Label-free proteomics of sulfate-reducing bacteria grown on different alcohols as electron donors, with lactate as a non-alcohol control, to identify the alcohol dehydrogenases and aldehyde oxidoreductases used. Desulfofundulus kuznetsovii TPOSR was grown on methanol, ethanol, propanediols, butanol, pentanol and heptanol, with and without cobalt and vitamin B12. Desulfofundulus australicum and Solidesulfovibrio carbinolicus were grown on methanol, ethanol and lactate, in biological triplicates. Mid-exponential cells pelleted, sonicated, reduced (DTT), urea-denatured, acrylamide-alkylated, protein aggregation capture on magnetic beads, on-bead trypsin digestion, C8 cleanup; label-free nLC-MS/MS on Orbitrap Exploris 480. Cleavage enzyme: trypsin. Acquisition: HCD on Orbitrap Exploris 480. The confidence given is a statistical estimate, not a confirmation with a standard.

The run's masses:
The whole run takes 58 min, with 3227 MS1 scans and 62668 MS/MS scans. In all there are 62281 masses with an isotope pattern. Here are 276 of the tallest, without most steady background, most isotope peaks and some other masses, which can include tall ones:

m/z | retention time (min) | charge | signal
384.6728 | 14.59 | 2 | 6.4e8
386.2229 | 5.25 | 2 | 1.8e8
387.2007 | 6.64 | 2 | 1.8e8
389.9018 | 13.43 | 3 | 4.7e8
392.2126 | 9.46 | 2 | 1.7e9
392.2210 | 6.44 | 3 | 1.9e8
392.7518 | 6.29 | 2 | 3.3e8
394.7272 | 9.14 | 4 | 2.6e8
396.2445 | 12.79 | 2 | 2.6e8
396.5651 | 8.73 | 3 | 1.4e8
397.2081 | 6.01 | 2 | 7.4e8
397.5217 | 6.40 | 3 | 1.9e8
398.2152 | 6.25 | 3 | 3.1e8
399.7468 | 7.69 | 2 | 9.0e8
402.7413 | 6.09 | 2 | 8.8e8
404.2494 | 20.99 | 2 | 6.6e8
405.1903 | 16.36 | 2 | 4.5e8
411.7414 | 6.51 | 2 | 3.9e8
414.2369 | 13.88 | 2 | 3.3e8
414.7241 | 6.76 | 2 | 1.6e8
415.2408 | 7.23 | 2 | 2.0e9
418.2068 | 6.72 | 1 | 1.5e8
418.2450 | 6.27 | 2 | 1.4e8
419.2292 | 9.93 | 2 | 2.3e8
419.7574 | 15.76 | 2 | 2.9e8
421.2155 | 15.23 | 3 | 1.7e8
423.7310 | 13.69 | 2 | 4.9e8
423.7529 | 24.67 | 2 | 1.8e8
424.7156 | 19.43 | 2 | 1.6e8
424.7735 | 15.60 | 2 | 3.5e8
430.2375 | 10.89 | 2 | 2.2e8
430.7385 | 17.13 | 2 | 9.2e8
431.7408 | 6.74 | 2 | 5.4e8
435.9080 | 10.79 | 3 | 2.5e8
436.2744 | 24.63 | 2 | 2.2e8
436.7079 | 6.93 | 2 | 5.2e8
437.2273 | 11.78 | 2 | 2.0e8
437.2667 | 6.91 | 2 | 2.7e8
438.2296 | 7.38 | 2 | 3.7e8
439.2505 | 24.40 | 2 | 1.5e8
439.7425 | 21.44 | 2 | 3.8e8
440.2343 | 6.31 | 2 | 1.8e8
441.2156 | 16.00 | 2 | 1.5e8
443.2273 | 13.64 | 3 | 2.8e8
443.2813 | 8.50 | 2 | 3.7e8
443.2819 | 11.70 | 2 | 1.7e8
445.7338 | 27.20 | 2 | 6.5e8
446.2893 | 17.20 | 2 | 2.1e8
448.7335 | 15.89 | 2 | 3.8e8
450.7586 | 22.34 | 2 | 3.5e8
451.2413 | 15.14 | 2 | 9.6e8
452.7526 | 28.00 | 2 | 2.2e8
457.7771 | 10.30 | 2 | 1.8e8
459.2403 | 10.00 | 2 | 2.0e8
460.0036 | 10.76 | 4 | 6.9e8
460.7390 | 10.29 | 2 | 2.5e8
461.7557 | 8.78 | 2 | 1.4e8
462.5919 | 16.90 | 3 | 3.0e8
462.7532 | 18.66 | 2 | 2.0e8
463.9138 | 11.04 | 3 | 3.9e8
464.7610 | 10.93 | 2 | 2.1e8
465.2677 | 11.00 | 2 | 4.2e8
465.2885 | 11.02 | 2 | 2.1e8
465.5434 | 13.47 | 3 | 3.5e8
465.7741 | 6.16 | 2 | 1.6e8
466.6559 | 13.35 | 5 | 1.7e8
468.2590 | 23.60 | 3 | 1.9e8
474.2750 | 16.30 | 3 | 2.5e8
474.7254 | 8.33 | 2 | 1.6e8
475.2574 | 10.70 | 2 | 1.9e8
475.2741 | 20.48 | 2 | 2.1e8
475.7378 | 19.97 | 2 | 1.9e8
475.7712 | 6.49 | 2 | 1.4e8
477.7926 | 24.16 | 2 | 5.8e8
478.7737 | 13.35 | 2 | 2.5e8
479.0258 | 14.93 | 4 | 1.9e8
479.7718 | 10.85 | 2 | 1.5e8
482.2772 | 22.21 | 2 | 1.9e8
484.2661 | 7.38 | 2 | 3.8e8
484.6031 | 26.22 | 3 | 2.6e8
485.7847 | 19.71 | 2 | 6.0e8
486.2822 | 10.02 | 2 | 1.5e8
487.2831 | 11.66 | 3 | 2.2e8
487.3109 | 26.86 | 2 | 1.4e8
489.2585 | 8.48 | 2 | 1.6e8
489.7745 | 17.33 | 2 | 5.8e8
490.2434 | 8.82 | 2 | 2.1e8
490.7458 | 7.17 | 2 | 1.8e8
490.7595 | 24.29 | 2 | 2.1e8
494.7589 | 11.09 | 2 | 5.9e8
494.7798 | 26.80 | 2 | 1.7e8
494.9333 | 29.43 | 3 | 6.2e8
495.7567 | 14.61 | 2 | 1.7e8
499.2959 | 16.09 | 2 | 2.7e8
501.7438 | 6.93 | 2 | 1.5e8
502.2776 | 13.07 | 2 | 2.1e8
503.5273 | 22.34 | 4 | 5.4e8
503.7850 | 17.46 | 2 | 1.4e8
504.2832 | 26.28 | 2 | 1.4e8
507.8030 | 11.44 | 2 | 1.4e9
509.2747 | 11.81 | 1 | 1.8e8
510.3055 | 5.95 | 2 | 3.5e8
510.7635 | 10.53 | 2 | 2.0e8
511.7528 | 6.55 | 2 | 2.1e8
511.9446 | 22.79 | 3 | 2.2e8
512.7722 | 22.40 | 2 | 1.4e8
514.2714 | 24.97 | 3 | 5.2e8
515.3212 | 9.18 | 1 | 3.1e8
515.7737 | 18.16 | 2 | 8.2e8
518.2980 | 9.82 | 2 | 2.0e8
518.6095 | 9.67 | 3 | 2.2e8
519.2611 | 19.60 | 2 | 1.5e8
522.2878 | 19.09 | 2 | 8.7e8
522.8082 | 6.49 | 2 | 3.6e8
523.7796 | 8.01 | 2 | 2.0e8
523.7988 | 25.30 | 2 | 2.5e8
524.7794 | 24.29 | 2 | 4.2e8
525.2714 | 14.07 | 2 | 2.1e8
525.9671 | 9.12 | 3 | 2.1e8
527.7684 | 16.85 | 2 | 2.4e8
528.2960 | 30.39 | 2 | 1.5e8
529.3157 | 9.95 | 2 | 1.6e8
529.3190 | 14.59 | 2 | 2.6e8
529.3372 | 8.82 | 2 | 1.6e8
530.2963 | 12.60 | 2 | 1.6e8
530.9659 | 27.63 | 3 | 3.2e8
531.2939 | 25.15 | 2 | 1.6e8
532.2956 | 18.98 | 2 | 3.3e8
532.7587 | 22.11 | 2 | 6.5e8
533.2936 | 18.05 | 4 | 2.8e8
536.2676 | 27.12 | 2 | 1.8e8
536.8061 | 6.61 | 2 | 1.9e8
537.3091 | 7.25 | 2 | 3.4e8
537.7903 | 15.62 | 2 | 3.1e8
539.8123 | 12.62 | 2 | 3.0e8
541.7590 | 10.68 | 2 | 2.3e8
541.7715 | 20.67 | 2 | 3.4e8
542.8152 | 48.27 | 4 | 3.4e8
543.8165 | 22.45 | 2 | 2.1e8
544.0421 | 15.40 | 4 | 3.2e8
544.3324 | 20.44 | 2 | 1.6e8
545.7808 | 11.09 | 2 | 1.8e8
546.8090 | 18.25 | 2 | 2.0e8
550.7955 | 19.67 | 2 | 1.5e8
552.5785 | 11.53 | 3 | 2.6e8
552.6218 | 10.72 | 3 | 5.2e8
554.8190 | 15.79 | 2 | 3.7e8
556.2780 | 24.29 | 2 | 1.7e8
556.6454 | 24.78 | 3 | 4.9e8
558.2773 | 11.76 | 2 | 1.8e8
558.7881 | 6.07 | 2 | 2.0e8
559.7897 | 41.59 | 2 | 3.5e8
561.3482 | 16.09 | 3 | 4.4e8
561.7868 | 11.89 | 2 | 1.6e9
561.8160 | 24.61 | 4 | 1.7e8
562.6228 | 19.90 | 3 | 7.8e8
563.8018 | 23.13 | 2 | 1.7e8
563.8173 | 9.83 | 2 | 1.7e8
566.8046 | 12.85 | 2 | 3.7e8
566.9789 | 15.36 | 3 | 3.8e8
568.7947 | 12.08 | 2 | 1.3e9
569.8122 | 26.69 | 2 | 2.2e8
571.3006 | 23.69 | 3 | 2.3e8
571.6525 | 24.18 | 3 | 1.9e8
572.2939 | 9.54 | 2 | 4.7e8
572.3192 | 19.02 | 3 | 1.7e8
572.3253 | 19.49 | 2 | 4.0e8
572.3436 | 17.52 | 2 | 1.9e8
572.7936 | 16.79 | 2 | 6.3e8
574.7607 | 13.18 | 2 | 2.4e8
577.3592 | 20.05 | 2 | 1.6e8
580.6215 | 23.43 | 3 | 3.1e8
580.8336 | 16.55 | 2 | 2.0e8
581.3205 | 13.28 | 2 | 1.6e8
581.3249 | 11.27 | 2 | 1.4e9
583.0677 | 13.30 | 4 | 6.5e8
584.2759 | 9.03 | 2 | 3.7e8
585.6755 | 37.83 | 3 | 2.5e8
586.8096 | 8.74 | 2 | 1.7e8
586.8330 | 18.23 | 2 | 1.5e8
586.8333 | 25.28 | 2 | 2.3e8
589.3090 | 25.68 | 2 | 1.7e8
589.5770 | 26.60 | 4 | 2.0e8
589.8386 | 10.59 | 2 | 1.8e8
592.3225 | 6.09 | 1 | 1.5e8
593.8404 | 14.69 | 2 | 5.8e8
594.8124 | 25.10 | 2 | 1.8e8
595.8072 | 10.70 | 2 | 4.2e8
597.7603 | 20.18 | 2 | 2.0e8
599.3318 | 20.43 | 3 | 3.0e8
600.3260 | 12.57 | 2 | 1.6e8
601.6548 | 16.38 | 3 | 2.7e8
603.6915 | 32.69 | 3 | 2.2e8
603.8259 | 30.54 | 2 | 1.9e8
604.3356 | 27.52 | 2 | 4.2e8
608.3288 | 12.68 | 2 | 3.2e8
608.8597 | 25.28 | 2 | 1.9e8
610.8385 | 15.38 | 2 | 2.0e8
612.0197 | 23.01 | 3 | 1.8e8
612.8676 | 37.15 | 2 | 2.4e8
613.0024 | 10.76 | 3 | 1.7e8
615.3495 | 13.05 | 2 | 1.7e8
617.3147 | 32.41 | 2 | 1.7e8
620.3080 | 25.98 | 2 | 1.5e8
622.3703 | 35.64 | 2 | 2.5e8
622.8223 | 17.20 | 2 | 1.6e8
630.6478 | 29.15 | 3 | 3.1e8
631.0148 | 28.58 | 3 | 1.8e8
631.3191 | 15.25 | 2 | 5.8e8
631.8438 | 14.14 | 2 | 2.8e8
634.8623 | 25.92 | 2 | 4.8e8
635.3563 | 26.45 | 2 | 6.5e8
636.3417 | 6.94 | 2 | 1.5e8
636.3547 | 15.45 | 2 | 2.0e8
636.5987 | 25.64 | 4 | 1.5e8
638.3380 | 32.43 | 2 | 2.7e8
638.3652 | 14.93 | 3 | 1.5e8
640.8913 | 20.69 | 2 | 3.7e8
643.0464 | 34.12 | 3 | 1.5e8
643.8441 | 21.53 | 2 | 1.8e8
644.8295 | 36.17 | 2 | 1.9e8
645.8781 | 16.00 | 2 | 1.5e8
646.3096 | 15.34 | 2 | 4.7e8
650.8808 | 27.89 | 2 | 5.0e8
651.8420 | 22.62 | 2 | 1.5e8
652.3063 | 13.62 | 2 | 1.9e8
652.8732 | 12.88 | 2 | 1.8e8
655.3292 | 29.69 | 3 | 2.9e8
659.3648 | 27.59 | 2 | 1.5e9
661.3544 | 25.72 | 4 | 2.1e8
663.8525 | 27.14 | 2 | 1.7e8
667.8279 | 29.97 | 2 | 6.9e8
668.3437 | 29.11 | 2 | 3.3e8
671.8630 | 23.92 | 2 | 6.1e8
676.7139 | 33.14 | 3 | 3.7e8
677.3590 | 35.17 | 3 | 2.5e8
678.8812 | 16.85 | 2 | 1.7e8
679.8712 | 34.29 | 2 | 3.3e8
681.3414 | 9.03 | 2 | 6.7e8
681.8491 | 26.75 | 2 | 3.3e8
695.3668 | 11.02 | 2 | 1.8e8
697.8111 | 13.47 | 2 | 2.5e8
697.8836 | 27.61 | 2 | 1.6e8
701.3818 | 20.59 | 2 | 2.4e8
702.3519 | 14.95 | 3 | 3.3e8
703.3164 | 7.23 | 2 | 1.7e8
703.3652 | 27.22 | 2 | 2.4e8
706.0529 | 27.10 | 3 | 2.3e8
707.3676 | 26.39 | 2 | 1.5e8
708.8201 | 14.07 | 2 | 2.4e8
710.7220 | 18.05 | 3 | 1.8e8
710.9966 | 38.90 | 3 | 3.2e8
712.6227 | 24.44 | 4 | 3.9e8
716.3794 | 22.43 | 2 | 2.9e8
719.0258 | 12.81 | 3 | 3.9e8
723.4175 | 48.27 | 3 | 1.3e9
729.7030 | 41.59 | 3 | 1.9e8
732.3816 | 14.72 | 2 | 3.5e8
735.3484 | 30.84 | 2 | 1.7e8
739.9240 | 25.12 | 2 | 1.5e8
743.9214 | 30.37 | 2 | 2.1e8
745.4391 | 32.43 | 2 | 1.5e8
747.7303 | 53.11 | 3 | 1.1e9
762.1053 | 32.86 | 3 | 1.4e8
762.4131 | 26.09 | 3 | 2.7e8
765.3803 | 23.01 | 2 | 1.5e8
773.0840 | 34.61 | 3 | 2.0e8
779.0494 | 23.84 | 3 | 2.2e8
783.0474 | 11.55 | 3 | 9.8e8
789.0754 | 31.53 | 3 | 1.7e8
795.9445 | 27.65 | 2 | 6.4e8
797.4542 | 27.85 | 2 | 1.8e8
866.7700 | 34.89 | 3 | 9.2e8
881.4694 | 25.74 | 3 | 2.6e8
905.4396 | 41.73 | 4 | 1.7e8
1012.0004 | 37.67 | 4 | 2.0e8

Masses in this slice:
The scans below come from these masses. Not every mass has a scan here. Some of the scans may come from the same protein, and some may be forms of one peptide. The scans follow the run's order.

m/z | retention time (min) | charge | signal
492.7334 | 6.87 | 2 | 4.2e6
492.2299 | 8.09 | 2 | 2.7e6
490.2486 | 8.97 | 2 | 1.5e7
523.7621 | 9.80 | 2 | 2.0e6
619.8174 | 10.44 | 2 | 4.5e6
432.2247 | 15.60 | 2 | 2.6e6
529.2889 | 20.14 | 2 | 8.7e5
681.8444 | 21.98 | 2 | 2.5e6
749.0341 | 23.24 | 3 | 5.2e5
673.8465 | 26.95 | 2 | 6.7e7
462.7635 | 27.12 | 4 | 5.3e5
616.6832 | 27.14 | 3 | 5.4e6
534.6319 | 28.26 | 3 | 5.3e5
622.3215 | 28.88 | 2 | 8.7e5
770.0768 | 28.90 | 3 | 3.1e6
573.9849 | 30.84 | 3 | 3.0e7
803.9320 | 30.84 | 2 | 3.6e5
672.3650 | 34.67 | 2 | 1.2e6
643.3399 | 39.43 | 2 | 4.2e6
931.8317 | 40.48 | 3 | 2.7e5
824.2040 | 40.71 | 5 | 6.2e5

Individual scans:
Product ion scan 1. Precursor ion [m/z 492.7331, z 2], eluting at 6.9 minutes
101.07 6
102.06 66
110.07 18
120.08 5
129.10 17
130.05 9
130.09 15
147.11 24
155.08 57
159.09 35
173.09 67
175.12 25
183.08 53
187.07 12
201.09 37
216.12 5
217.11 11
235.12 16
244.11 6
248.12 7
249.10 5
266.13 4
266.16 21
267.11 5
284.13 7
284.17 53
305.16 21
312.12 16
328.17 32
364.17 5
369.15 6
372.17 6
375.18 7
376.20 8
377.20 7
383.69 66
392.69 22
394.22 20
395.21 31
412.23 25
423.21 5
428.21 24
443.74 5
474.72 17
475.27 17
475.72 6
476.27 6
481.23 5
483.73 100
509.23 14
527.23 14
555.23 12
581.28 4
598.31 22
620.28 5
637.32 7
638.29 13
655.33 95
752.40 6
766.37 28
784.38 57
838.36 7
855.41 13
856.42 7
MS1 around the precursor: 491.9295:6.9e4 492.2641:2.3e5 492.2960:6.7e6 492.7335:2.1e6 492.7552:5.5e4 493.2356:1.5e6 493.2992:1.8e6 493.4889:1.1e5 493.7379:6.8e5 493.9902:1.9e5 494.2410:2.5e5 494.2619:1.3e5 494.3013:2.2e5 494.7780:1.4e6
Best match: EAEGWQHK, probability 99%
Peak annotations: 101.07 = imm. Q, 102.06 = a1, 110.07 = imm. H, 129.10 = y1-18, 130.09 = y1-17, 147.11 = y1, 159.09 = imm. W, 173.09 = a2, 183.08 = b2-18, 187.07 = internal EG, 201.09 = b2, 216.12 = internal GW-28, 244.11 = internal GW, 266.13 = internal QH, 266.16 = y2-18, 284.17 = y2, 312.12 = b3-18, 328.17 = y5^2+, 369.15 = b4-18, 372.17 = internal GWQ, 383.69 = y6-18^2+, 392.69 = y6^2+, 394.22 = y3-18, 395.21 = y3-17, 412.23 = y3, 428.21 = y7^2+, 483.73 = parent-18^2+, 509.23 = internal GWQH, 598.31 = y4, 655.33 = y5, 766.37 = y6-18, 784.38 = y6, 838.36 = b7, 855.41 = y7

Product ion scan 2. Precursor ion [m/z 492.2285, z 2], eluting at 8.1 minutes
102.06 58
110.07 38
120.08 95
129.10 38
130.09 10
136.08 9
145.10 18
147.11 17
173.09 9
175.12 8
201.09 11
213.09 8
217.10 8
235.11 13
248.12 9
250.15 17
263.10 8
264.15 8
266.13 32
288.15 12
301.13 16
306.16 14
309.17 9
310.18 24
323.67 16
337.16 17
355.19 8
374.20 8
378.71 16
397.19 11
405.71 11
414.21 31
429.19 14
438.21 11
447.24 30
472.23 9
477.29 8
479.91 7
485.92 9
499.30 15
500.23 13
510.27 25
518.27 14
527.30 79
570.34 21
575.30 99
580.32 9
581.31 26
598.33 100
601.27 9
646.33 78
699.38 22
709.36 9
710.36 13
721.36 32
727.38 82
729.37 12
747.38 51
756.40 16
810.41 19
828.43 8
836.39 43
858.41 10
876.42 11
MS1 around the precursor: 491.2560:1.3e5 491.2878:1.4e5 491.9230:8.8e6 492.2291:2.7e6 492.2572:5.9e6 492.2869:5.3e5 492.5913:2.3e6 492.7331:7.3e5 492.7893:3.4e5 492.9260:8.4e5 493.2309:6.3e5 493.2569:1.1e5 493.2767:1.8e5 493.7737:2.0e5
Best match: FDDEAKMK, probability 90%
Peak annotations: 102.06 = imm. E, 120.08 = imm. F, 129.10 = y1-18, 130.09 = y1-17, 147.11 = y1, 235.11 = a2, 263.10 = b2, 477.29 = y4, 721.36 = y6, 836.39 = y7
Further peaks fit a co-eluting peptide: QRELAETAGAHYK, 3+, precursor 491.92. Ions: 310.18 = y2, 414.21 = b3, 447.24 = y3, 518.27 = y4, 527.30 = b4, 575.30 = y5, 598.33 = b5, 646.33 = y6, 727.38 = b6, 747.38 = y7, 828.43 = b7, 876.42 = y8

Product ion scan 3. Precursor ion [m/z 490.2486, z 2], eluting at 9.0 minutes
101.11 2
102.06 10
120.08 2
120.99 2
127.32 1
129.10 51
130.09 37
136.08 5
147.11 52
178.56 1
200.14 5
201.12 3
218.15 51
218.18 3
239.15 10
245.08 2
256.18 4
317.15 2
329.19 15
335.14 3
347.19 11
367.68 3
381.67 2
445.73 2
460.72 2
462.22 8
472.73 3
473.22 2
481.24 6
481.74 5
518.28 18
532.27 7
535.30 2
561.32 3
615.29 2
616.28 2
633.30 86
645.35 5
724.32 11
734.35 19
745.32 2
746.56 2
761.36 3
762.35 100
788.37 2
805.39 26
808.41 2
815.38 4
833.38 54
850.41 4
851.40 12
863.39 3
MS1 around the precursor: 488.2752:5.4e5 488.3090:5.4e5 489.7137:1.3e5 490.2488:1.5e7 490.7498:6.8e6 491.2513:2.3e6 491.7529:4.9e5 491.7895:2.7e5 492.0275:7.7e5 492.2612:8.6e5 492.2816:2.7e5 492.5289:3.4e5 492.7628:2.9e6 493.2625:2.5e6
Best match: VRFDDEAK, probability 99%
Peak annotations: 101.11 = imm. K, 102.06 = imm. E, 120.08 = imm. F, 129.10 = y1-18, 130.09 = y1-17, 147.11 = y1, 200.14 = y2-18, 201.12 = y2-17, 218.15 = y2, 239.15 = b2-17, 245.08 = internal DE, 256.18 = b2, 317.15 = b5^2+, 329.19 = y3-18, 347.19 = y3, 381.67 = b6^2+, 462.22 = y4, 481.24 = parent-18^2+, 481.74 = parent-17^2+, 518.28 = b4, 615.29 = b5-18, 616.28 = b5-17, 633.30 = b5, 724.32 = y6, 734.35 = a6, 745.32 = b6-17, 762.35 = b6, 805.39 = a7, 815.38 = b7-18, 833.38 = b7, 863.39 = y7-17
Further peaks fit a co-eluting peptide: NGYIYHGR, 2+, precursor 490.24. Ions: 335.14 = b3, 532.27 = y4, 645.35 = y5, 808.41 = y6

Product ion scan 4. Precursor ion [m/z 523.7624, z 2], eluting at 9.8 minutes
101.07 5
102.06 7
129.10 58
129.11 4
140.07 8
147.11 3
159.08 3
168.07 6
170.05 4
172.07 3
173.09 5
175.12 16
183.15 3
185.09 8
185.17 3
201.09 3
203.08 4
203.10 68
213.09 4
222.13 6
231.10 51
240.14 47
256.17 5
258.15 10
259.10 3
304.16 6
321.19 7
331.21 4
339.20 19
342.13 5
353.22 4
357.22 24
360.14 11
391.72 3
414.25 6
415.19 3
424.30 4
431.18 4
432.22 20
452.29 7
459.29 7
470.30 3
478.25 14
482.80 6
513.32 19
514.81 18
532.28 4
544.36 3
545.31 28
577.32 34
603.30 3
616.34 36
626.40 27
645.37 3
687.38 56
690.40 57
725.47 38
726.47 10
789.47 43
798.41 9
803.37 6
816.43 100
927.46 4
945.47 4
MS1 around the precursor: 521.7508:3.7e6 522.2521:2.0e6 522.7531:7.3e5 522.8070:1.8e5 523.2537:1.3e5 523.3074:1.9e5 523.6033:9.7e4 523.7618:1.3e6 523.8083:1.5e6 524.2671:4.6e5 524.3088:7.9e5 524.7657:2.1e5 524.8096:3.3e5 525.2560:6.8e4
Best match: TEEAALQER, probability 99%
Peak annotations: 101.07 = imm. Q, 102.06 = imm. E, 129.11 = imm. R, 173.09 = internal EA-28, 175.12 = y1, 201.09 = internal EA, 203.10 = a2, 213.09 = b2-18, 231.10 = b2, 256.17 = internal AAL, 259.10 = internal EE, 304.16 = y2, 342.13 = b3-18, 360.14 = b3, 415.19 = y3-17, 431.18 = b4, 432.22 = y3, 545.31 = y4, 616.34 = y5, 687.38 = y6, 798.41 = y7-18, 816.43 = y7, 927.46 = y8-18, 945.47 = y8

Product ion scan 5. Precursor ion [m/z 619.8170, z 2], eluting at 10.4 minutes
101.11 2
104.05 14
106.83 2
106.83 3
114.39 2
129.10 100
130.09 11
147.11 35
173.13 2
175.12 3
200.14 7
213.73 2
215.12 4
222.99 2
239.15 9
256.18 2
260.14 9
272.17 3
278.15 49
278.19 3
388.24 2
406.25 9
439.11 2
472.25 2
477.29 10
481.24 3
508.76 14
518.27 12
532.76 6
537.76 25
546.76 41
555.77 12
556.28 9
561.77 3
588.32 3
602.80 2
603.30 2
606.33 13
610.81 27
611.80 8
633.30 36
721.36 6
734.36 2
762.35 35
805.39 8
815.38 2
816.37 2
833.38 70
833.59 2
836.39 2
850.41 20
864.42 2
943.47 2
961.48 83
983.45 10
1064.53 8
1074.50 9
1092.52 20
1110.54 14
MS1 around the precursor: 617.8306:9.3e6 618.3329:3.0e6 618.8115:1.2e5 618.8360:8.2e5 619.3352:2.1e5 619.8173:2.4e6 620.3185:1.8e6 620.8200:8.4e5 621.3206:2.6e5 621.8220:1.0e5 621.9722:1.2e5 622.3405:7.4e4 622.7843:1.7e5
Relative to scan 2, the neutral mass is about 255.18 Da heavier. Recurring here: scan 2's y1, y4, y6 and y7. Shifted by that mass: that scan's b2 to 518.27 (b4 here).
Best match: VRFDDEAKMK, probability 99%
Peak annotations: 101.11 = imm. K, 104.05 = imm. M, 129.10 = y1-18, 130.09 = y1-17, 147.11 = y1, 200.14 = internal AK, 239.15 = b2-17, 256.18 = b2, 260.14 = y2-18, 278.15 = y2, 388.24 = y3-18, 406.25 = y3, 477.29 = y4, 481.24 = b8^2+, 518.27 = b4, 537.76 = b9-18^2+, 546.76 = b9^2+, 561.77 = y9-17^2+, 588.32 = y5-18, 606.33 = y5, 610.81 = parent-18^2+, 633.30 = b5, 721.36 = y6, 762.35 = b6, 805.39 = a7, 833.38 = b7, 836.39 = y7, 943.47 = b8-18, 961.48 = b8, 983.45 = y8, 1064.53 = a9, 1092.52 = b9

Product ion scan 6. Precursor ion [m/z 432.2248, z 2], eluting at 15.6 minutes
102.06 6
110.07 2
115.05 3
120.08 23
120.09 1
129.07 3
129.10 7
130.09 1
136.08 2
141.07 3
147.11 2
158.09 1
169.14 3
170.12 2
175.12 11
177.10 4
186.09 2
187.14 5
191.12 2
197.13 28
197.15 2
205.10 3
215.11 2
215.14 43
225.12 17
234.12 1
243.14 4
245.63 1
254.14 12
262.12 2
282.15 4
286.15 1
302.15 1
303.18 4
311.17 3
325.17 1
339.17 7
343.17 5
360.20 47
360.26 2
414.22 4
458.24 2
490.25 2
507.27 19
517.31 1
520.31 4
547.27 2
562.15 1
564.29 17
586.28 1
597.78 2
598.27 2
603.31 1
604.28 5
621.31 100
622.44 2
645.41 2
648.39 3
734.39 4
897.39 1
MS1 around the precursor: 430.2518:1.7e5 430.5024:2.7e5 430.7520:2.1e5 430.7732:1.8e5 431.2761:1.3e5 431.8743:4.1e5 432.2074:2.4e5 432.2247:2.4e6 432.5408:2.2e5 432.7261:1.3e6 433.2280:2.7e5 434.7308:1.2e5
Best match: ELGGFGQR, probability 99%
Peak annotations: 102.06 = a1, 115.05 = internal GG, 120.08 = imm. F, 158.09 = y1-17, 175.12 = y1, 177.10 = internal GF-28, 186.09 = internal GQ, 205.10 = internal GF, 215.14 = a2, 225.12 = b2-18, 243.14 = b2, 245.63 = y4-17^2+, 254.14 = y4^2+, 262.12 = internal GGF, 282.15 = b3-18, 286.15 = y2-17, 303.18 = y2, 339.17 = b4-18, 343.17 = y3-17, 360.20 = y3, 490.25 = y4-17, 507.27 = y4, 547.27 = y5-17, 564.29 = y5, 604.28 = y6-17, 621.31 = y6, 734.39 = y7

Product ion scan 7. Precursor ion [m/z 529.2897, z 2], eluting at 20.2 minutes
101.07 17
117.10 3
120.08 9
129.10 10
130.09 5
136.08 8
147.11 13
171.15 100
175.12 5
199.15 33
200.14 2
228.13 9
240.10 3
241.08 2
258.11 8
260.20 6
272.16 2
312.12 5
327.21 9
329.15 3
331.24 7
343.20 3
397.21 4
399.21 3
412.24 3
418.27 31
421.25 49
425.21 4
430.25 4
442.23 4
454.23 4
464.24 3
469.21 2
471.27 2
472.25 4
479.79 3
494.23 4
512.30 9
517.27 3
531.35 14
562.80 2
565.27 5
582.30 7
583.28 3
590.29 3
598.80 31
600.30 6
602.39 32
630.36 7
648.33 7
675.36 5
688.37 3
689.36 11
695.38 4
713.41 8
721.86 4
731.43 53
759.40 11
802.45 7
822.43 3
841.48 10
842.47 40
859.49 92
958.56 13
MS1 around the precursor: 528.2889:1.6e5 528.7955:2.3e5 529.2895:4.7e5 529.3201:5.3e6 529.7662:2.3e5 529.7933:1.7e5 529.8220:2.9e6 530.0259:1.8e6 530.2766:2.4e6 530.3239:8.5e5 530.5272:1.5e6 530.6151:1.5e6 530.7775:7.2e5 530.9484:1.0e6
Best match: GGALEIVNER, probability 90%
Peak annotations: 175.12 = y1, 517.27 = y4, 630.36 = y5, 759.40 = y6
Further peaks fit a co-eluting peptide: VVQEALSAIK, 2+, precursor 529.32. Ions: 147.11 = y1, 199.15 = b2, 260.20 = y2, 327.21 = b3, 418.27 = y4, 602.39 = y6, 731.43 = y7, 859.49 = y8, 958.56 = y9

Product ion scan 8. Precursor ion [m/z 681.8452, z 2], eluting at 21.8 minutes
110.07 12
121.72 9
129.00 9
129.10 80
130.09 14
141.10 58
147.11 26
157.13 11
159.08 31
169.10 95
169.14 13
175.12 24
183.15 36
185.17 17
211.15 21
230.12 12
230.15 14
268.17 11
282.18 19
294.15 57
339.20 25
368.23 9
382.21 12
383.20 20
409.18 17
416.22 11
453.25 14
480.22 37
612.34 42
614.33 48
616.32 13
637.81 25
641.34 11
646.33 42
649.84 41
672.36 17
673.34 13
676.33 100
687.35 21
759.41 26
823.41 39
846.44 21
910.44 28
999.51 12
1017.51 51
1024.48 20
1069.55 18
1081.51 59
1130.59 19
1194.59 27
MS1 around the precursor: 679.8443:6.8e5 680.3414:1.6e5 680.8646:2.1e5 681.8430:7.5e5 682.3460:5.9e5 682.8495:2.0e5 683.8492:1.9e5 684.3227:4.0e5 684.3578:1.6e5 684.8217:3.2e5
Best match: APLGNSFPVADM(ox)K, probability 99%
Peak annotations: 129.10 = y1-18, 130.09 = y1-17, 141.10 = a2, 147.11 = y1, 169.10 = b2, 183.15 = internal PL-28, 211.15 = internal PL, 230.15 = y2-64, 268.17 = internal PLG, 282.18 = b3, 294.15 = y2, 339.20 = b4, 382.21 = internal PLGN, 383.20 = internal PVAD, 409.18 = y3, 416.22 = y4-64, 453.25 = b5, 480.22 = y4, 612.34 = y6-64, 614.33 = y12-64^2+, 616.32 = internal PLGNSF, 637.81 = y12-17^2+, 646.33 = y12^2+, 649.84 = parent-64^2+, 676.33 = y6, 687.35 = b7, 759.41 = y7-64, 823.41 = y7, 846.44 = y8-64, 910.44 = y8, 1024.48 = y9, 1081.51 = y10, 1130.59 = y11-64, 1194.59 = y11

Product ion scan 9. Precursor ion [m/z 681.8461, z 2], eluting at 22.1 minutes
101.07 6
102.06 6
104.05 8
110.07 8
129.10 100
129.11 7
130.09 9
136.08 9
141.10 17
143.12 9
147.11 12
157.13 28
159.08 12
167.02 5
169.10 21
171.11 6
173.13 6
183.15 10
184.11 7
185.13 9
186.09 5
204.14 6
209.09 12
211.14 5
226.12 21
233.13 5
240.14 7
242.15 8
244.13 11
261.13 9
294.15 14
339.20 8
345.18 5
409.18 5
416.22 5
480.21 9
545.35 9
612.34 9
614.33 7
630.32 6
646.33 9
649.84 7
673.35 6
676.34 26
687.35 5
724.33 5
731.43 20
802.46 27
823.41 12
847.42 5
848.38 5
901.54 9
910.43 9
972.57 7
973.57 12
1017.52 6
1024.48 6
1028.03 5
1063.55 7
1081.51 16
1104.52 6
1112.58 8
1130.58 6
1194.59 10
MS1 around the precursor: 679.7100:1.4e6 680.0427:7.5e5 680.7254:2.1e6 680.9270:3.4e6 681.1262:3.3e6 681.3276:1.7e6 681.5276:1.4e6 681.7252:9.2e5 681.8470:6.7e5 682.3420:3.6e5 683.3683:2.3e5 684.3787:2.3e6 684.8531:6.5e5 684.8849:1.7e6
Same precursor as scan 8 and at about the same time. The peaks in common include that scan's y4, y6, y7, y8, y9, y10, y11 and y12^2+.
Best match: APLGNSFPVADM(ox)K, probability 99%
Peak annotations: 104.05 = imm. M, 129.10 = y1-18, 130.09 = y1-17, 141.10 = a2, 147.11 = y1, 169.10 = b2, 294.15 = y2, 339.20 = b4, 345.18 = y3-64, 409.18 = y3, 480.21 = y4, 612.34 = y6-64, 614.33 = y12-64^2+, 646.33 = y12^2+, 676.34 = y6, 687.35 = b7, 823.41 = y7, 910.43 = y8, 1024.48 = y9, 1081.51 = y10, 1130.58 = y11-64, 1194.59 = y11

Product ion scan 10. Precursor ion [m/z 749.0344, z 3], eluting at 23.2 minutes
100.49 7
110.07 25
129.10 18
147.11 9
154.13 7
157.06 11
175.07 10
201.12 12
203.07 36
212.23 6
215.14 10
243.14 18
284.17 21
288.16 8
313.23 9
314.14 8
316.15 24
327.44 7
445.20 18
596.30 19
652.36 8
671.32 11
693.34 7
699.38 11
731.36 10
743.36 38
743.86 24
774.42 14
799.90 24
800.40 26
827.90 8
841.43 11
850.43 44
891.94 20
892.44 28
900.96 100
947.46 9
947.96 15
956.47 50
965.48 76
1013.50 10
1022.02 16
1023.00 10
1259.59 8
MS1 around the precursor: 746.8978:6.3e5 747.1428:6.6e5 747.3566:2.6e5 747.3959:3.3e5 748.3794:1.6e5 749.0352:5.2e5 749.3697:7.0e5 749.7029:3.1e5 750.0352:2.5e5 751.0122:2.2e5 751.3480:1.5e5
Best match: SDIETTLTIDREAEGW(ox)QHK, probability 65%; alternatively something unlisted, probability 35%
Peak annotations: 110.07 = imm. H, 129.10 = y1-18, 147.11 = y1, 175.07 = a2, 203.07 = b2, 215.14 = internal TL, 243.14 = internal IE, 284.17 = y2, 288.16 = a3, 316.15 = b3, 445.20 = b4, 596.30 = y4-18, 671.32 = y5, 743.36 = y12^2+, 799.90 = y13^2+, 800.40 = y13^2+ 13C, 841.43 = y14-18^2+, 850.43 = y14^2+, 891.94 = y15-18^2+, 892.44 = y15-17^2+, 900.96 = y15^2+, 956.47 = y16-18^2+, 965.48 = y16^2+, 1013.50 = y17-17^2+, 1022.02 = y17^2+

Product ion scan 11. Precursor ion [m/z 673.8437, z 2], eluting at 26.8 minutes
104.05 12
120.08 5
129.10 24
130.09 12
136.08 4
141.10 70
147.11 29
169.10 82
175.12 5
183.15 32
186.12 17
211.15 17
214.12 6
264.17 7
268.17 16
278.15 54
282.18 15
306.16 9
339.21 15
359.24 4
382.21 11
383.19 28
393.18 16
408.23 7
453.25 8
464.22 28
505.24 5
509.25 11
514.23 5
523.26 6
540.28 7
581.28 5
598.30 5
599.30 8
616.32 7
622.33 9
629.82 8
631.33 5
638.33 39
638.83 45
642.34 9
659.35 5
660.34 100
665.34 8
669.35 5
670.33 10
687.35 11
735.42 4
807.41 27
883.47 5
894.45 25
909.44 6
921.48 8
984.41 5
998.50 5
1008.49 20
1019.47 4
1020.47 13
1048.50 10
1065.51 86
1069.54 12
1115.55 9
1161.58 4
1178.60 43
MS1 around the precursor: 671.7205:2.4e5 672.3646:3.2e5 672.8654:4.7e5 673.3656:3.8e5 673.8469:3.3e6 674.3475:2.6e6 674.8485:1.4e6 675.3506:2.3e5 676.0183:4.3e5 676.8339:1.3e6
Compared with scan 8, the neutral mass is about 16.00 Da lighter. The peaks in common include that scan's b2, b3, b4, b5, b7 and y1. Shifted by that mass: that scan's y2 to 278.15, y3 to 393.18, y4 to 464.22, y6 to 660.34, y7 to 807.41.
Best match: APLGNSFPVADMK, probability 99%
Peak annotations: 104.05 = imm. M, 120.08 = imm. F, 129.10 = y1-18, 130.09 = y1-17, 141.10 = a2, 147.11 = y1, 169.10 = b2, 183.15 = internal PL-28, 211.15 = internal PL, 264.17 = b3-18, 268.17 = internal PLG, 278.15 = y2, 282.18 = b3, 339.21 = b4, 382.21 = internal PLGN, 383.19 = internal PVAD, 393.18 = y3, 453.25 = b5, 464.22 = y4, 514.23 = internal PVADM, 523.26 = b6-17, 540.28 = b6, 616.32 = internal PLGNSF, 629.82 = y12-17^2+, 638.33 = y12^2+, 638.83 = y12^2+ 13C, 642.34 = y6-18, 659.35 = a7, 660.34 = y6, 665.34 = parent-17^2+, 669.35 = b7-18, 670.33 = b7-17, 687.35 = b7, 807.41 = y7, 883.47 = b9, 894.45 = y8, 1008.49 = y9, 1065.51 = y10, 1069.54 = b11, 1161.58 = y11-17, 1178.60 = y11

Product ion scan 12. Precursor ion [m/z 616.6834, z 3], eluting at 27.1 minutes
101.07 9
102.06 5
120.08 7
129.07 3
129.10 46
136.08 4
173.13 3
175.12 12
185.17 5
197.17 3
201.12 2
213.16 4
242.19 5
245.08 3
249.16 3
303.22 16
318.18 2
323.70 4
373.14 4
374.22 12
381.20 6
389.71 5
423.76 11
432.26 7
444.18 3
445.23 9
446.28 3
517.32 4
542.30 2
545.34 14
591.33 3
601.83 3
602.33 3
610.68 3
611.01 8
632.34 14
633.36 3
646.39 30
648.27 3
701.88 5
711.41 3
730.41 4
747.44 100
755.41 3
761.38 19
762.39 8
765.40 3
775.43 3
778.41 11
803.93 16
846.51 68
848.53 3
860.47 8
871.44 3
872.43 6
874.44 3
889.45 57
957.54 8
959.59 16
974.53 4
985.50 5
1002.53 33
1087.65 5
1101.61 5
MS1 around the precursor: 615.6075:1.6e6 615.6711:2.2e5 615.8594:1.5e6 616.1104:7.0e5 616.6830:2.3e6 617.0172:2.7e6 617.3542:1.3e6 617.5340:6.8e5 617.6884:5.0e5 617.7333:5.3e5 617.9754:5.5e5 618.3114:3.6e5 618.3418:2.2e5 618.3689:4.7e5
Best match: KLGFADEQIVTTLEKR, probability 99%
Peak annotations: 101.07 = imm. Q, 102.06 = imm. E, 120.08 = imm. F, 173.13 = internal VT-28, 175.12 = y1, 185.17 = internal IV-28, 201.12 = internal VT, 213.16 = internal IV, 242.19 = b2, 245.08 = internal DE, 303.22 = y2, 318.18 = internal LGF, 323.70 = y5^2+, 373.14 = internal DEQ, 374.22 = y6^2+, 381.20 = b7^2+, 423.76 = y7^2+, 432.26 = y3, 444.18 = internal ADEQ, 445.23 = b8^2+, 446.28 = b4, 517.32 = b5, 542.30 = b10-18^2+, 545.34 = y4, 601.83 = b11^2+, 602.33 = b11^2+ 13C, 610.68 = parent-18^3+, 632.34 = b6, 646.39 = y5, 701.88 = y12^2+, 730.41 = y6-17, 747.44 = y6, 761.38 = b7, 775.43 = y13^2+, 803.93 = y14^2+, 846.51 = y7, 860.47 = y15^2+, 871.44 = b8-18, 872.43 = b8-17, 889.45 = b8, 959.59 = y8, 974.53 = a9, 985.50 = b9-17, 1002.53 = b9, 1087.65 = y9, 1101.61 = b10

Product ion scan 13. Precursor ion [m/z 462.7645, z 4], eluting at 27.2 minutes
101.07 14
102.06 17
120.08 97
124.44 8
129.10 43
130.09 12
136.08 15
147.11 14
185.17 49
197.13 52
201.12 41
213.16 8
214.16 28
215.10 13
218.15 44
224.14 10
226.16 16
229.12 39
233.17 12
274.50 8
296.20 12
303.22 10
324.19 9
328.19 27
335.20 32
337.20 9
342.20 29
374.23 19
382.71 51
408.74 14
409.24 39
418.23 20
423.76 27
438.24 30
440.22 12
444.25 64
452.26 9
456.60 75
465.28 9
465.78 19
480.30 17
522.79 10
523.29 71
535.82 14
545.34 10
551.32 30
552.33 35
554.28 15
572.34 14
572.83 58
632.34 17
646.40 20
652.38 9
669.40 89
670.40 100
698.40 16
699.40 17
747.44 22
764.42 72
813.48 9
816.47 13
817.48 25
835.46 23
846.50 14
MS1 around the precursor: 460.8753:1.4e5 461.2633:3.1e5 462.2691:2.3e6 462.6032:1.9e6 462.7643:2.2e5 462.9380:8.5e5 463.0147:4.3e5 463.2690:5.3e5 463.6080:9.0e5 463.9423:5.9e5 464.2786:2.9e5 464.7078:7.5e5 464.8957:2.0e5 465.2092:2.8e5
Same neutral mass as scan 12, in a different charge state and at about the same time. The peaks in common include that scan's b6, y2, y4, y5, y6, y6^2+, y7 and y7^2+.
Best match: KLGFADEQIVTTLEKR, probability 90%
Peak annotations: 101.07 = imm. Q, 102.06 = imm. E, 120.08 = imm. F, 303.22 = y2, 374.23 = y6^2+, 423.76 = y7^2+, 480.30 = y8^2+, 535.82 = y9-17^2+, 545.34 = y4, 632.34 = b6, 646.40 = y5, 747.44 = y6, 764.42 = b14-18^2+, 846.50 = y7

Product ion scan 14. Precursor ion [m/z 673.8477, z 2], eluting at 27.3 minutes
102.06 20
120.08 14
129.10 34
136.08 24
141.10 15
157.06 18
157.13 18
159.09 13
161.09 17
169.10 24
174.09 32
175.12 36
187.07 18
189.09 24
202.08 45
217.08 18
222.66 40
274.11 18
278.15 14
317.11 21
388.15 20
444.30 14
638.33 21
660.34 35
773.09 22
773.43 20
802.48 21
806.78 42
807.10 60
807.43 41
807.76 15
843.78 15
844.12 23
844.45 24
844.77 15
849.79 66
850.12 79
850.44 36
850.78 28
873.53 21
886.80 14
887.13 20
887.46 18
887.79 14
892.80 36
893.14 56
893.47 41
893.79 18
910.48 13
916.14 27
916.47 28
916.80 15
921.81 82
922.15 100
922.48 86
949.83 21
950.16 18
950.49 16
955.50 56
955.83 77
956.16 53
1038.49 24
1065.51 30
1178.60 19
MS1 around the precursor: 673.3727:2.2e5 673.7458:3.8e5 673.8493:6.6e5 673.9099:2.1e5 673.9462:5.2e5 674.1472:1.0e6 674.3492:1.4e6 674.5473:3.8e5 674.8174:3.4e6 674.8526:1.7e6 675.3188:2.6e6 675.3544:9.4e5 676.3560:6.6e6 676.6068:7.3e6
The same precursor as scan 11. Shared peaks include that scan's b2, y2, y6, y10, y11 and y12^2+.
Best match: APLGNSFPVADMK, probability 90%
Peak annotations: 120.08 = imm. F, 129.10 = y1-18, 141.10 = a2, 169.10 = b2, 278.15 = y2, 638.33 = y12^2+, 660.34 = y6, 1065.51 = y10, 1178.60 = y11

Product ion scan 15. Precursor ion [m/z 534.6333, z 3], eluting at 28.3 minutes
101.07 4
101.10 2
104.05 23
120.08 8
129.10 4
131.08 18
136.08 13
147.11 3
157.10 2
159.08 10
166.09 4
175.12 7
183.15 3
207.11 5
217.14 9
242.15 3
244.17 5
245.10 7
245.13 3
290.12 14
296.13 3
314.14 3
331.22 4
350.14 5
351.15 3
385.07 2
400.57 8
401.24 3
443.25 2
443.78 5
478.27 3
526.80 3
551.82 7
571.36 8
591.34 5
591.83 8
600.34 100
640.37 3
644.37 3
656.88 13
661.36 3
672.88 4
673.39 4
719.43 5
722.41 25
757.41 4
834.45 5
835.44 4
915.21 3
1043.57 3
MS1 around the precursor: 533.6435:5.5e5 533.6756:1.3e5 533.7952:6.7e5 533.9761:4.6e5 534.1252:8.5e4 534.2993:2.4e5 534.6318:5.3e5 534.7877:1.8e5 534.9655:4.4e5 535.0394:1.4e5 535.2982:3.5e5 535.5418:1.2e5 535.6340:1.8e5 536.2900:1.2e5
Best match: SAMIPSEVTLLERR, probability 99%
Peak annotations: 104.05 = imm. M, 131.08 = a2, 159.08 = b2, 175.12 = y1, 290.12 = b3, 296.13 = internal PSE-18, 314.14 = internal PSE, 331.22 = y2, 443.78 = y7^2+, 551.82 = y9^2+, 591.34 = y10-18^2+, 591.83 = y10-17^2+, 600.34 = y10^2+, 656.88 = y11^2+, 722.41 = y12^2+

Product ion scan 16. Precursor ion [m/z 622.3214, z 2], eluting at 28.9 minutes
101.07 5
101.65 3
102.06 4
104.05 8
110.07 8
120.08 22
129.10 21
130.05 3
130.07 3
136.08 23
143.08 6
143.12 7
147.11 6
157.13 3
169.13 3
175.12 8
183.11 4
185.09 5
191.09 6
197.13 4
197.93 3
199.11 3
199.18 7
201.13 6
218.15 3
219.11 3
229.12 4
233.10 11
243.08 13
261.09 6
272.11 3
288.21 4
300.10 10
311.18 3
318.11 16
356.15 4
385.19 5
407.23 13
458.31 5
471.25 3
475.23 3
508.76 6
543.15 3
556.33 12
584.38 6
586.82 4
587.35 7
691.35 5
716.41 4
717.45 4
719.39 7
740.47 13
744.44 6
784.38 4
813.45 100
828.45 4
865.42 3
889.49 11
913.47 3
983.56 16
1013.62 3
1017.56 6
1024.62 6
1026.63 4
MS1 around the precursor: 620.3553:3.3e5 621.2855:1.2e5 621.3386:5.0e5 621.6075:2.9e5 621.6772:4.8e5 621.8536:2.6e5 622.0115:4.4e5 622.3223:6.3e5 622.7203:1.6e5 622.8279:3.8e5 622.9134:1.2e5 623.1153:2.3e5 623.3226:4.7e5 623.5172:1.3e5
Best match: EMGLPEELAVR, probability 90%
Peak annotations: 102.06 = a1, 104.05 = imm. M, 175.12 = y1, 233.10 = a2, 243.08 = b2-18, 261.09 = b2, 300.10 = b3-18, 318.11 = b3, 356.15 = internal PEE, 407.23 = y7^2+, 458.31 = y4, 587.35 = y5, 716.41 = y6, 813.45 = y7, 983.56 = y9

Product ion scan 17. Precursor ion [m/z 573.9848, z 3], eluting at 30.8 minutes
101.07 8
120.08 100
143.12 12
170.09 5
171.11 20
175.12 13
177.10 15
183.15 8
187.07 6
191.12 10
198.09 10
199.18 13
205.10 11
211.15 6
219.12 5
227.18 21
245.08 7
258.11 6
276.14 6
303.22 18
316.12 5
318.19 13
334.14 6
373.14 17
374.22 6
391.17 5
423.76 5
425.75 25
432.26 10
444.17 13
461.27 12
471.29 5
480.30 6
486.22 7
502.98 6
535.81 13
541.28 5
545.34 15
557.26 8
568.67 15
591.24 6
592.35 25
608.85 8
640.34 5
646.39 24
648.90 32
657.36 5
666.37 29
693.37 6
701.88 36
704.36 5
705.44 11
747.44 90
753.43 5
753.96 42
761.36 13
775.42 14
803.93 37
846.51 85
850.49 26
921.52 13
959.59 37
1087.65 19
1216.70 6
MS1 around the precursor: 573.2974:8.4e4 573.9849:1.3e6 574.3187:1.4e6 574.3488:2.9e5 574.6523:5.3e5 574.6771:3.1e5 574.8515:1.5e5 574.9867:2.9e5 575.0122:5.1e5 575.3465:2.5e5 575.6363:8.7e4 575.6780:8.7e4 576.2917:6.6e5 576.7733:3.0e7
Compared with scan 12, the neutral mass is about 128.10 Da lighter. The peaks in common include that scan's y6^2+, y7, y7^2+, y8, y9, y12^2+, y13^2+ and y14^2+. Shifted by that mass: scan 12's b4 to 318.19 (b3 here), b8 to 761.36 (b7 here).
Best match: LGFADEQIVTTLEKR, probability 99%
Peak annotations: 101.07 = imm. Q, 120.08 = imm. F, 143.12 = a2, 171.11 = b2, 175.12 = y1, 177.10 = internal GF-28, 187.07 = internal AD, 191.12 = internal FA-28, 205.10 = internal GF, 219.12 = internal FA, 245.08 = internal DE, 258.11 = internal EQ, 276.14 = internal GFA, 303.22 = y2, 316.12 = internal ADE, 318.19 = b3, 334.14 = internal FAD, 373.14 = internal DEQ, 374.22 = y6^2+, 391.17 = internal GFAD, 423.76 = y7^2+, 432.26 = y3, 444.17 = internal ADEQ, 471.29 = y8-18^2+, 480.30 = y8^2+, 486.22 = internal DEQI, 535.81 = y9-17^2+, 545.34 = y4, 608.85 = y10^2+, 646.39 = y5, 657.36 = y11-18^2+, 666.37 = y11^2+, 693.37 = y12-17^2+, 701.88 = y12^2+, 747.44 = y6, 761.36 = b7, 775.42 = y13^2+, 803.93 = y14^2+, 846.51 = y7, 959.59 = y8, 1087.65 = y9, 1216.70 = y10

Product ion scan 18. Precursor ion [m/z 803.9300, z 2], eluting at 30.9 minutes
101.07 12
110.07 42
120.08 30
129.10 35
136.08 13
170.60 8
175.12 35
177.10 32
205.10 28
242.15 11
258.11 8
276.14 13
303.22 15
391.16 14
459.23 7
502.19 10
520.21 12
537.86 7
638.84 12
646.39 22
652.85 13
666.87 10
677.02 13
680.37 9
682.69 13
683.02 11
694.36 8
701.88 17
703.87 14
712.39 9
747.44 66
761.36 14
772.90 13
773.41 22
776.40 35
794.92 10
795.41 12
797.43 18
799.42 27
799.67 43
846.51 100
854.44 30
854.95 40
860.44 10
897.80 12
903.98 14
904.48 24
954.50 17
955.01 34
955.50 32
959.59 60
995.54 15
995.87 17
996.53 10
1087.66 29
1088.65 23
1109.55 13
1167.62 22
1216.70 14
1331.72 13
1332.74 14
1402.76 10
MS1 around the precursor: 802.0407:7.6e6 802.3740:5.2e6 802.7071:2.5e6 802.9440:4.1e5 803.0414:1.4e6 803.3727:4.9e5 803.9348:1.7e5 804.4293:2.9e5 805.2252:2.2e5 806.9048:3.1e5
Relative to scan 17, the neutral mass is about 113.09 Da lighter. The two peak together, so the shorter may have broken off the longer in the ion source. Recurring here: scan 17's y2, y5, y6, y7, y8, y9, y10 and y12^2+. Shifted by that mass: that scan's b3 to 205.10 (b2 here).
Best match: GFADEQIVTTLEKR, probability 99%
Peak annotations: 101.07 = imm. Q, 120.08 = imm. F, 175.12 = y1, 177.10 = a2, 205.10 = b2, 242.15 = internal QI, 258.11 = internal EQ, 276.14 = b3, 303.22 = y2, 391.16 = b4, 502.19 = b5-18, 520.21 = b5, 646.39 = y5, 701.88 = y12^2+, 747.44 = y6, 761.36 = b7, 794.92 = parent-18^2+, 795.41 = parent-17^2+, 846.51 = y7, 860.44 = b8, 959.59 = y8, 1087.66 = y9, 1216.70 = y10, 1331.72 = y11, 1402.76 = y12

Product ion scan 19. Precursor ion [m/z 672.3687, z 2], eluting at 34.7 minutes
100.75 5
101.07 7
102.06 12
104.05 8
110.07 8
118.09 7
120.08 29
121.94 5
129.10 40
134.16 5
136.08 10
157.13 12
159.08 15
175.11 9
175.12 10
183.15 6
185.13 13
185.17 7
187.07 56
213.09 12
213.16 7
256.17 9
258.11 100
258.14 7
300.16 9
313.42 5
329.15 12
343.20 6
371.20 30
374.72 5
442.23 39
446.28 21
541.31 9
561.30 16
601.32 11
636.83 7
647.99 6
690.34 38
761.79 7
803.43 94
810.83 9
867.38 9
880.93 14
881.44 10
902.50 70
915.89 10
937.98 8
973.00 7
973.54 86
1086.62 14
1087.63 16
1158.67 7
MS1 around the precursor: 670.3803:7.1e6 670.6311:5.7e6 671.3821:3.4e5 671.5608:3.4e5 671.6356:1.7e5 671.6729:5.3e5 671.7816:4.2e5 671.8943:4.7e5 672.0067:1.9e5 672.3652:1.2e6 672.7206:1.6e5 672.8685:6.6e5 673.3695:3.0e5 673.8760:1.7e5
Best match: DAALAVIEDTVAR, probability 99%
Peak annotations: 102.06 = imm. E, 157.13 = internal AL-28, 159.08 = a2, 175.12 = y1, 185.13 = internal AL, 185.17 = internal VI-28, 187.07 = b2, 213.16 = internal VI, 256.17 = internal AAL, 258.11 = b3, 343.20 = a4, 371.20 = b4, 442.23 = b5, 446.28 = y4, 541.31 = b6, 561.30 = y5, 690.34 = y6, 803.43 = y7, 902.50 = y8, 973.54 = y9, 1086.62 = y10, 1087.63 = y10 13C

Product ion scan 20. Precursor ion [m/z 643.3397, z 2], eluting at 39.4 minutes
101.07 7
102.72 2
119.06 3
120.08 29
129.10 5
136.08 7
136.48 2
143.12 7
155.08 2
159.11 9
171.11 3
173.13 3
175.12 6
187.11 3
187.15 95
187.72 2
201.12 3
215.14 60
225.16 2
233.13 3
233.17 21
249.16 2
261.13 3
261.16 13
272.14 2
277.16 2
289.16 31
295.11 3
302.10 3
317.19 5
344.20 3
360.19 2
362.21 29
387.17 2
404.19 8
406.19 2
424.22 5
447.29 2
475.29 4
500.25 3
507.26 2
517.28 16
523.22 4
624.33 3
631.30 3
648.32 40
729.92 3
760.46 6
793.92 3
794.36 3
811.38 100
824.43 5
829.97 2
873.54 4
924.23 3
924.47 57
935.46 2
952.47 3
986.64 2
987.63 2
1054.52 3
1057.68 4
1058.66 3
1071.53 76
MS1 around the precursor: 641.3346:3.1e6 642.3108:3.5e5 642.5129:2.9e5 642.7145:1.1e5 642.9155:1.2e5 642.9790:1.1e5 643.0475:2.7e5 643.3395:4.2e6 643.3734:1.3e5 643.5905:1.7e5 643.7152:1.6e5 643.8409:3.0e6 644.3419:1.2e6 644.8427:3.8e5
Best match: TLFLYMLDNR, probability 99%
Peak annotations: 120.08 = imm. F, 136.08 = imm. Y, 175.12 = y1, 187.15 = a2, 215.14 = b2, 233.17 = internal LF-28, 249.16 = internal LY-28, 261.16 = internal LF, 272.14 = y2-17, 277.16 = internal LY, 289.16 = y2, 295.11 = internal YM, 344.20 = b3-18, 362.21 = b3, 387.17 = y3-17, 404.19 = y3, 406.19 = y6^2+, 424.22 = internal FLY, 475.29 = b4, 500.25 = y4-17, 517.28 = y4, 523.22 = internal YMLD, 631.30 = y5-17, 648.32 = y5, 811.38 = y6, 924.47 = y7, 1071.53 = y8

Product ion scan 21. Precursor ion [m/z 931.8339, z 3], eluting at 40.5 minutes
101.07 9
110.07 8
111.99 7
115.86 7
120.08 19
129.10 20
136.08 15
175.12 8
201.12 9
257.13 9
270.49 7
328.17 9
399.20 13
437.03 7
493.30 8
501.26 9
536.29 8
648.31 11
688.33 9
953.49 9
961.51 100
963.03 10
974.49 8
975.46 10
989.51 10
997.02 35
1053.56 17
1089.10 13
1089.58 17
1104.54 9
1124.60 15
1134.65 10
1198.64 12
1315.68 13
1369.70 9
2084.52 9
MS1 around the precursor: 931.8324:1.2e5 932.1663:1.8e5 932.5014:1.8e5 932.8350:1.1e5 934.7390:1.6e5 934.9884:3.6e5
Best match: AAGQAFAALAPGGPNLAHFATVSAIWQR, probability 90%
Peak annotations: 101.07 = imm. Q, 110.07 = imm. H, 120.08 = imm. F, 175.12 = y1, 201.12 = internal TV, 257.13 = internal AGQ, 328.17 = b4, 399.20 = b5, 536.29 = internal PGGPNL, 688.33 = b8, 961.51 = y18^2+, 997.02 = y19^2+, 1053.56 = y20^2+, 1089.10 = y21^2+, 1124.60 = y22^2+, 1315.68 = y11, 1369.70 = y12-17

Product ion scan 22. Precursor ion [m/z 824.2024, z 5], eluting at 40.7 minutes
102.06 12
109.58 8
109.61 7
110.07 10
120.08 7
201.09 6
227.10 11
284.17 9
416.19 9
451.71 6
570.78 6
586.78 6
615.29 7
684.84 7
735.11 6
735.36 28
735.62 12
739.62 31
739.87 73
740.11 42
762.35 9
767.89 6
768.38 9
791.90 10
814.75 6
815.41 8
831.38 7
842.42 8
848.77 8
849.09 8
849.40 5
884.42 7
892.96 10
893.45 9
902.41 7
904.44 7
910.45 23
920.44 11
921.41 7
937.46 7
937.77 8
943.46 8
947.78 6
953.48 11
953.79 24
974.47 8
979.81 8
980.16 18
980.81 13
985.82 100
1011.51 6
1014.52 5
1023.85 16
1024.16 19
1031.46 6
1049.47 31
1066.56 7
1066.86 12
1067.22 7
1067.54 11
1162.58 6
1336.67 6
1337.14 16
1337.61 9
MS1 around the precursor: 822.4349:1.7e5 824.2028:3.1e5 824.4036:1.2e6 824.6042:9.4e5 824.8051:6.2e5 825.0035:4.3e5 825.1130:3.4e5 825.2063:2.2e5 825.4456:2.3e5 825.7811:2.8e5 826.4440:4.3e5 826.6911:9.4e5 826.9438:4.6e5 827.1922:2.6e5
Best match: SPLDMAFSAELPEWTGRSDIETTLTIDREAEGWQHK, probability 90%
Peak annotations: 102.06 = imm. E, 110.07 = imm. H, 120.08 = imm. F, 284.17 = y2, 416.19 = internal GRSD, 570.78 = y9^2+, 615.29 = b6, 684.84 = y11^2+, 735.36 = y12^2+, 762.35 = b7, 791.90 = y13^2+, 814.75 = y21^3+, 831.38 = b8-18, 842.42 = y14^2+, 849.40 = b8, 892.96 = y15^2+, 902.41 = b9-18, 910.45 = y23^3+, 920.44 = b9, 953.48 = y24^3+, 985.82 = y25^3+, 1031.46 = b10-18, 1049.47 = b10, 1162.58 = b11

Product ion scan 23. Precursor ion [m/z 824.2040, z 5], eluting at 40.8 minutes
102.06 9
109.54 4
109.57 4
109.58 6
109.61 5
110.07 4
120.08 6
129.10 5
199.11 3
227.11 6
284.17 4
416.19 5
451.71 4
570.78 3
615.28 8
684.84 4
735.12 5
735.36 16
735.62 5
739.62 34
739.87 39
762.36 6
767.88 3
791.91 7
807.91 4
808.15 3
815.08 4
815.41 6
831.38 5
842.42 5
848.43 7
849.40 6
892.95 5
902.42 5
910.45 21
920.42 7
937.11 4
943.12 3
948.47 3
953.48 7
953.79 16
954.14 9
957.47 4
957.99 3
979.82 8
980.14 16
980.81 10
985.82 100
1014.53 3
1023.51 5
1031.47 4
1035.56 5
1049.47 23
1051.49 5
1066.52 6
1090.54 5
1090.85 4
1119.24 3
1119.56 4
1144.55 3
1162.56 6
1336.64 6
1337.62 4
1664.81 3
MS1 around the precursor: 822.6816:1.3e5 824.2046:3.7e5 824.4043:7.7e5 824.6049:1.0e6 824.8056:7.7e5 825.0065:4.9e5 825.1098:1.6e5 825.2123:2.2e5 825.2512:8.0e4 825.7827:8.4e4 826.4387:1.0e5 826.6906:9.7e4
Same precursor as scan 22 and at about the same time. Recurring here: scan 22's y11^2+, y12^2+, y13^2+, y14^2+, y15^2+, y23^3+, y24^3+ and y25^3+.
Best match: SPLDMAFSAELPEWTGRSDIETTLTIDREAEGWQHK, probability 90%
Peak annotations: 102.06 = imm. E, 110.07 = imm. H, 120.08 = imm. F, 129.10 = y1-18, 199.11 = internal PE-28, 227.11 = internal PE, 284.17 = y2, 416.19 = internal GRSD, 570.78 = y9^2+, 615.28 = b6, 684.84 = y11^2+, 735.36 = y12^2+, 762.36 = b7, 791.91 = y13^2+, 831.38 = b8-18, 842.42 = y14^2+, 848.43 = y22^3+, 849.40 = b8, 892.95 = y15^2+, 902.42 = b9-18, 910.45 = y23^3+, 920.42 = b9, 948.47 = y16-18^2+, 953.48 = y24^3+, 957.47 = y16^2+, 985.82 = y25^3+, 1023.51 = y26^3+, 1031.47 = b10-18, 1049.47 = b10, 1066.52 = y27^3+, 1144.55 = b11-18, 1162.56 = b11

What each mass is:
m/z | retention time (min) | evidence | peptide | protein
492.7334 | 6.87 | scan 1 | EAEGWQHK | Hydrogenase (A0A4P6HHI9)
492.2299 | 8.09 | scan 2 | FDDEAKMK | Hydrogenase (A0A4P6HHI9)
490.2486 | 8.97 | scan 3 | VRFDDEAK | Hydrogenase (A0A4P6HHI9)
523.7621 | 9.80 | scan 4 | TEEAALQER | DUF3795 domain-containing protein (A0A4P6HPC1)
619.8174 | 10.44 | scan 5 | VRFDDEAKMK | Hydrogenase (A0A4P6HHI9)
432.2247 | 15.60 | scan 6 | ELGGFGQR | DUF3795 domain-containing protein (A0A4P6HPC1)
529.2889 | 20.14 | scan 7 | GGALEIVNER | 2-amino-thiazoline-4-carboxylic acid hydrolase (A0A4P6I134)
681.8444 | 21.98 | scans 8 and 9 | APLGNSFPVADM(ox)K | Hydrogenase (A0A4P6HHI9)
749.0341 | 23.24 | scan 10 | SDIETTLTIDREAEGW(ox)QHK (uncertain) | Hydrogenase (A0A4P6HHI9), if the peptide is right
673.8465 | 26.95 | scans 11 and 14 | APLGNSFPVADMK | Hydrogenase (A0A4P6HHI9)
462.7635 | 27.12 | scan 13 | KLGFADEQIVTTLEKR | Hydrogenase (A0A4P6HHI9)
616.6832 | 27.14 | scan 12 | KLGFADEQIVTTLEKR | Hydrogenase (A0A4P6HHI9)
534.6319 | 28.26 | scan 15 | SAMIPSEVTLLERR | 2-amino-thiazoline-4-carboxylic acid hydrolase (A0A4P6I134)
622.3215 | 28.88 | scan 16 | EMGLPEELAVR | 2-amino-thiazoline-4-carboxylic acid hydrolase (A0A4P6I134)
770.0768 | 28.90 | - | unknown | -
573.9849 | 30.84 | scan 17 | LGFADEQIVTTLEKR | Hydrogenase (A0A4P6HHI9)
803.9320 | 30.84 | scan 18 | GFADEQIVTTLEKR | Hydrogenase (A0A4P6HHI9)
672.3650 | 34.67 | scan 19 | DAALAVIEDTVAR | 2-amino-thiazoline-4-carboxylic acid hydrolase (A0A4P6I134)
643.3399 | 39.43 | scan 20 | TLFLYMLDNR | Hydrogenase (A0A4P6HHI9)
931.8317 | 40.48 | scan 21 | AAGQAFAALAPGGPNLAHFATVSAIWQR | 2-amino-thiazoline-4-carboxylic acid hydrolase (A0A4P6I134)
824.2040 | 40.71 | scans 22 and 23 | SPLDMAFSAELPEWTGRSDIETTLTIDREAEGWQHK | Hydrogenase (A0A4P6HHI9)

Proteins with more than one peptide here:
- Scans 1, 2, 3, 5, 8, 9, 11, 12, 13, 14, 17, 18, 20, 22 and 23: 10 peptides of Hydrogenase (C3Y92_00585, A0A4P6HHI9, Solidesulfovibrio carbinolicus). These scans cover residues 30-39, 100-112, 130-139, 153-188 and 226-241 of its 278 residues. Scan 10 may belong here too.
- Scans 4 and 6: 2 peptides of DUF3795 domain-containing protein (C3Y92_12150, A0A4P6HPC1, Solidesulfovibrio carbinolicus). These scans cover residues 4-12 and 41-48 of its 150 residues.
- Scans 7, 15, 16, 19 and 21: 5 peptides of 2-amino-thiazoline-4-carboxylic acid hydrolase (C3Y92_09635, A0A4P6I134, Solidesulfovibrio carbinolicus). These scans cover residues 2-15, 36-48, 52-89 and 110-120 of its 161 residues.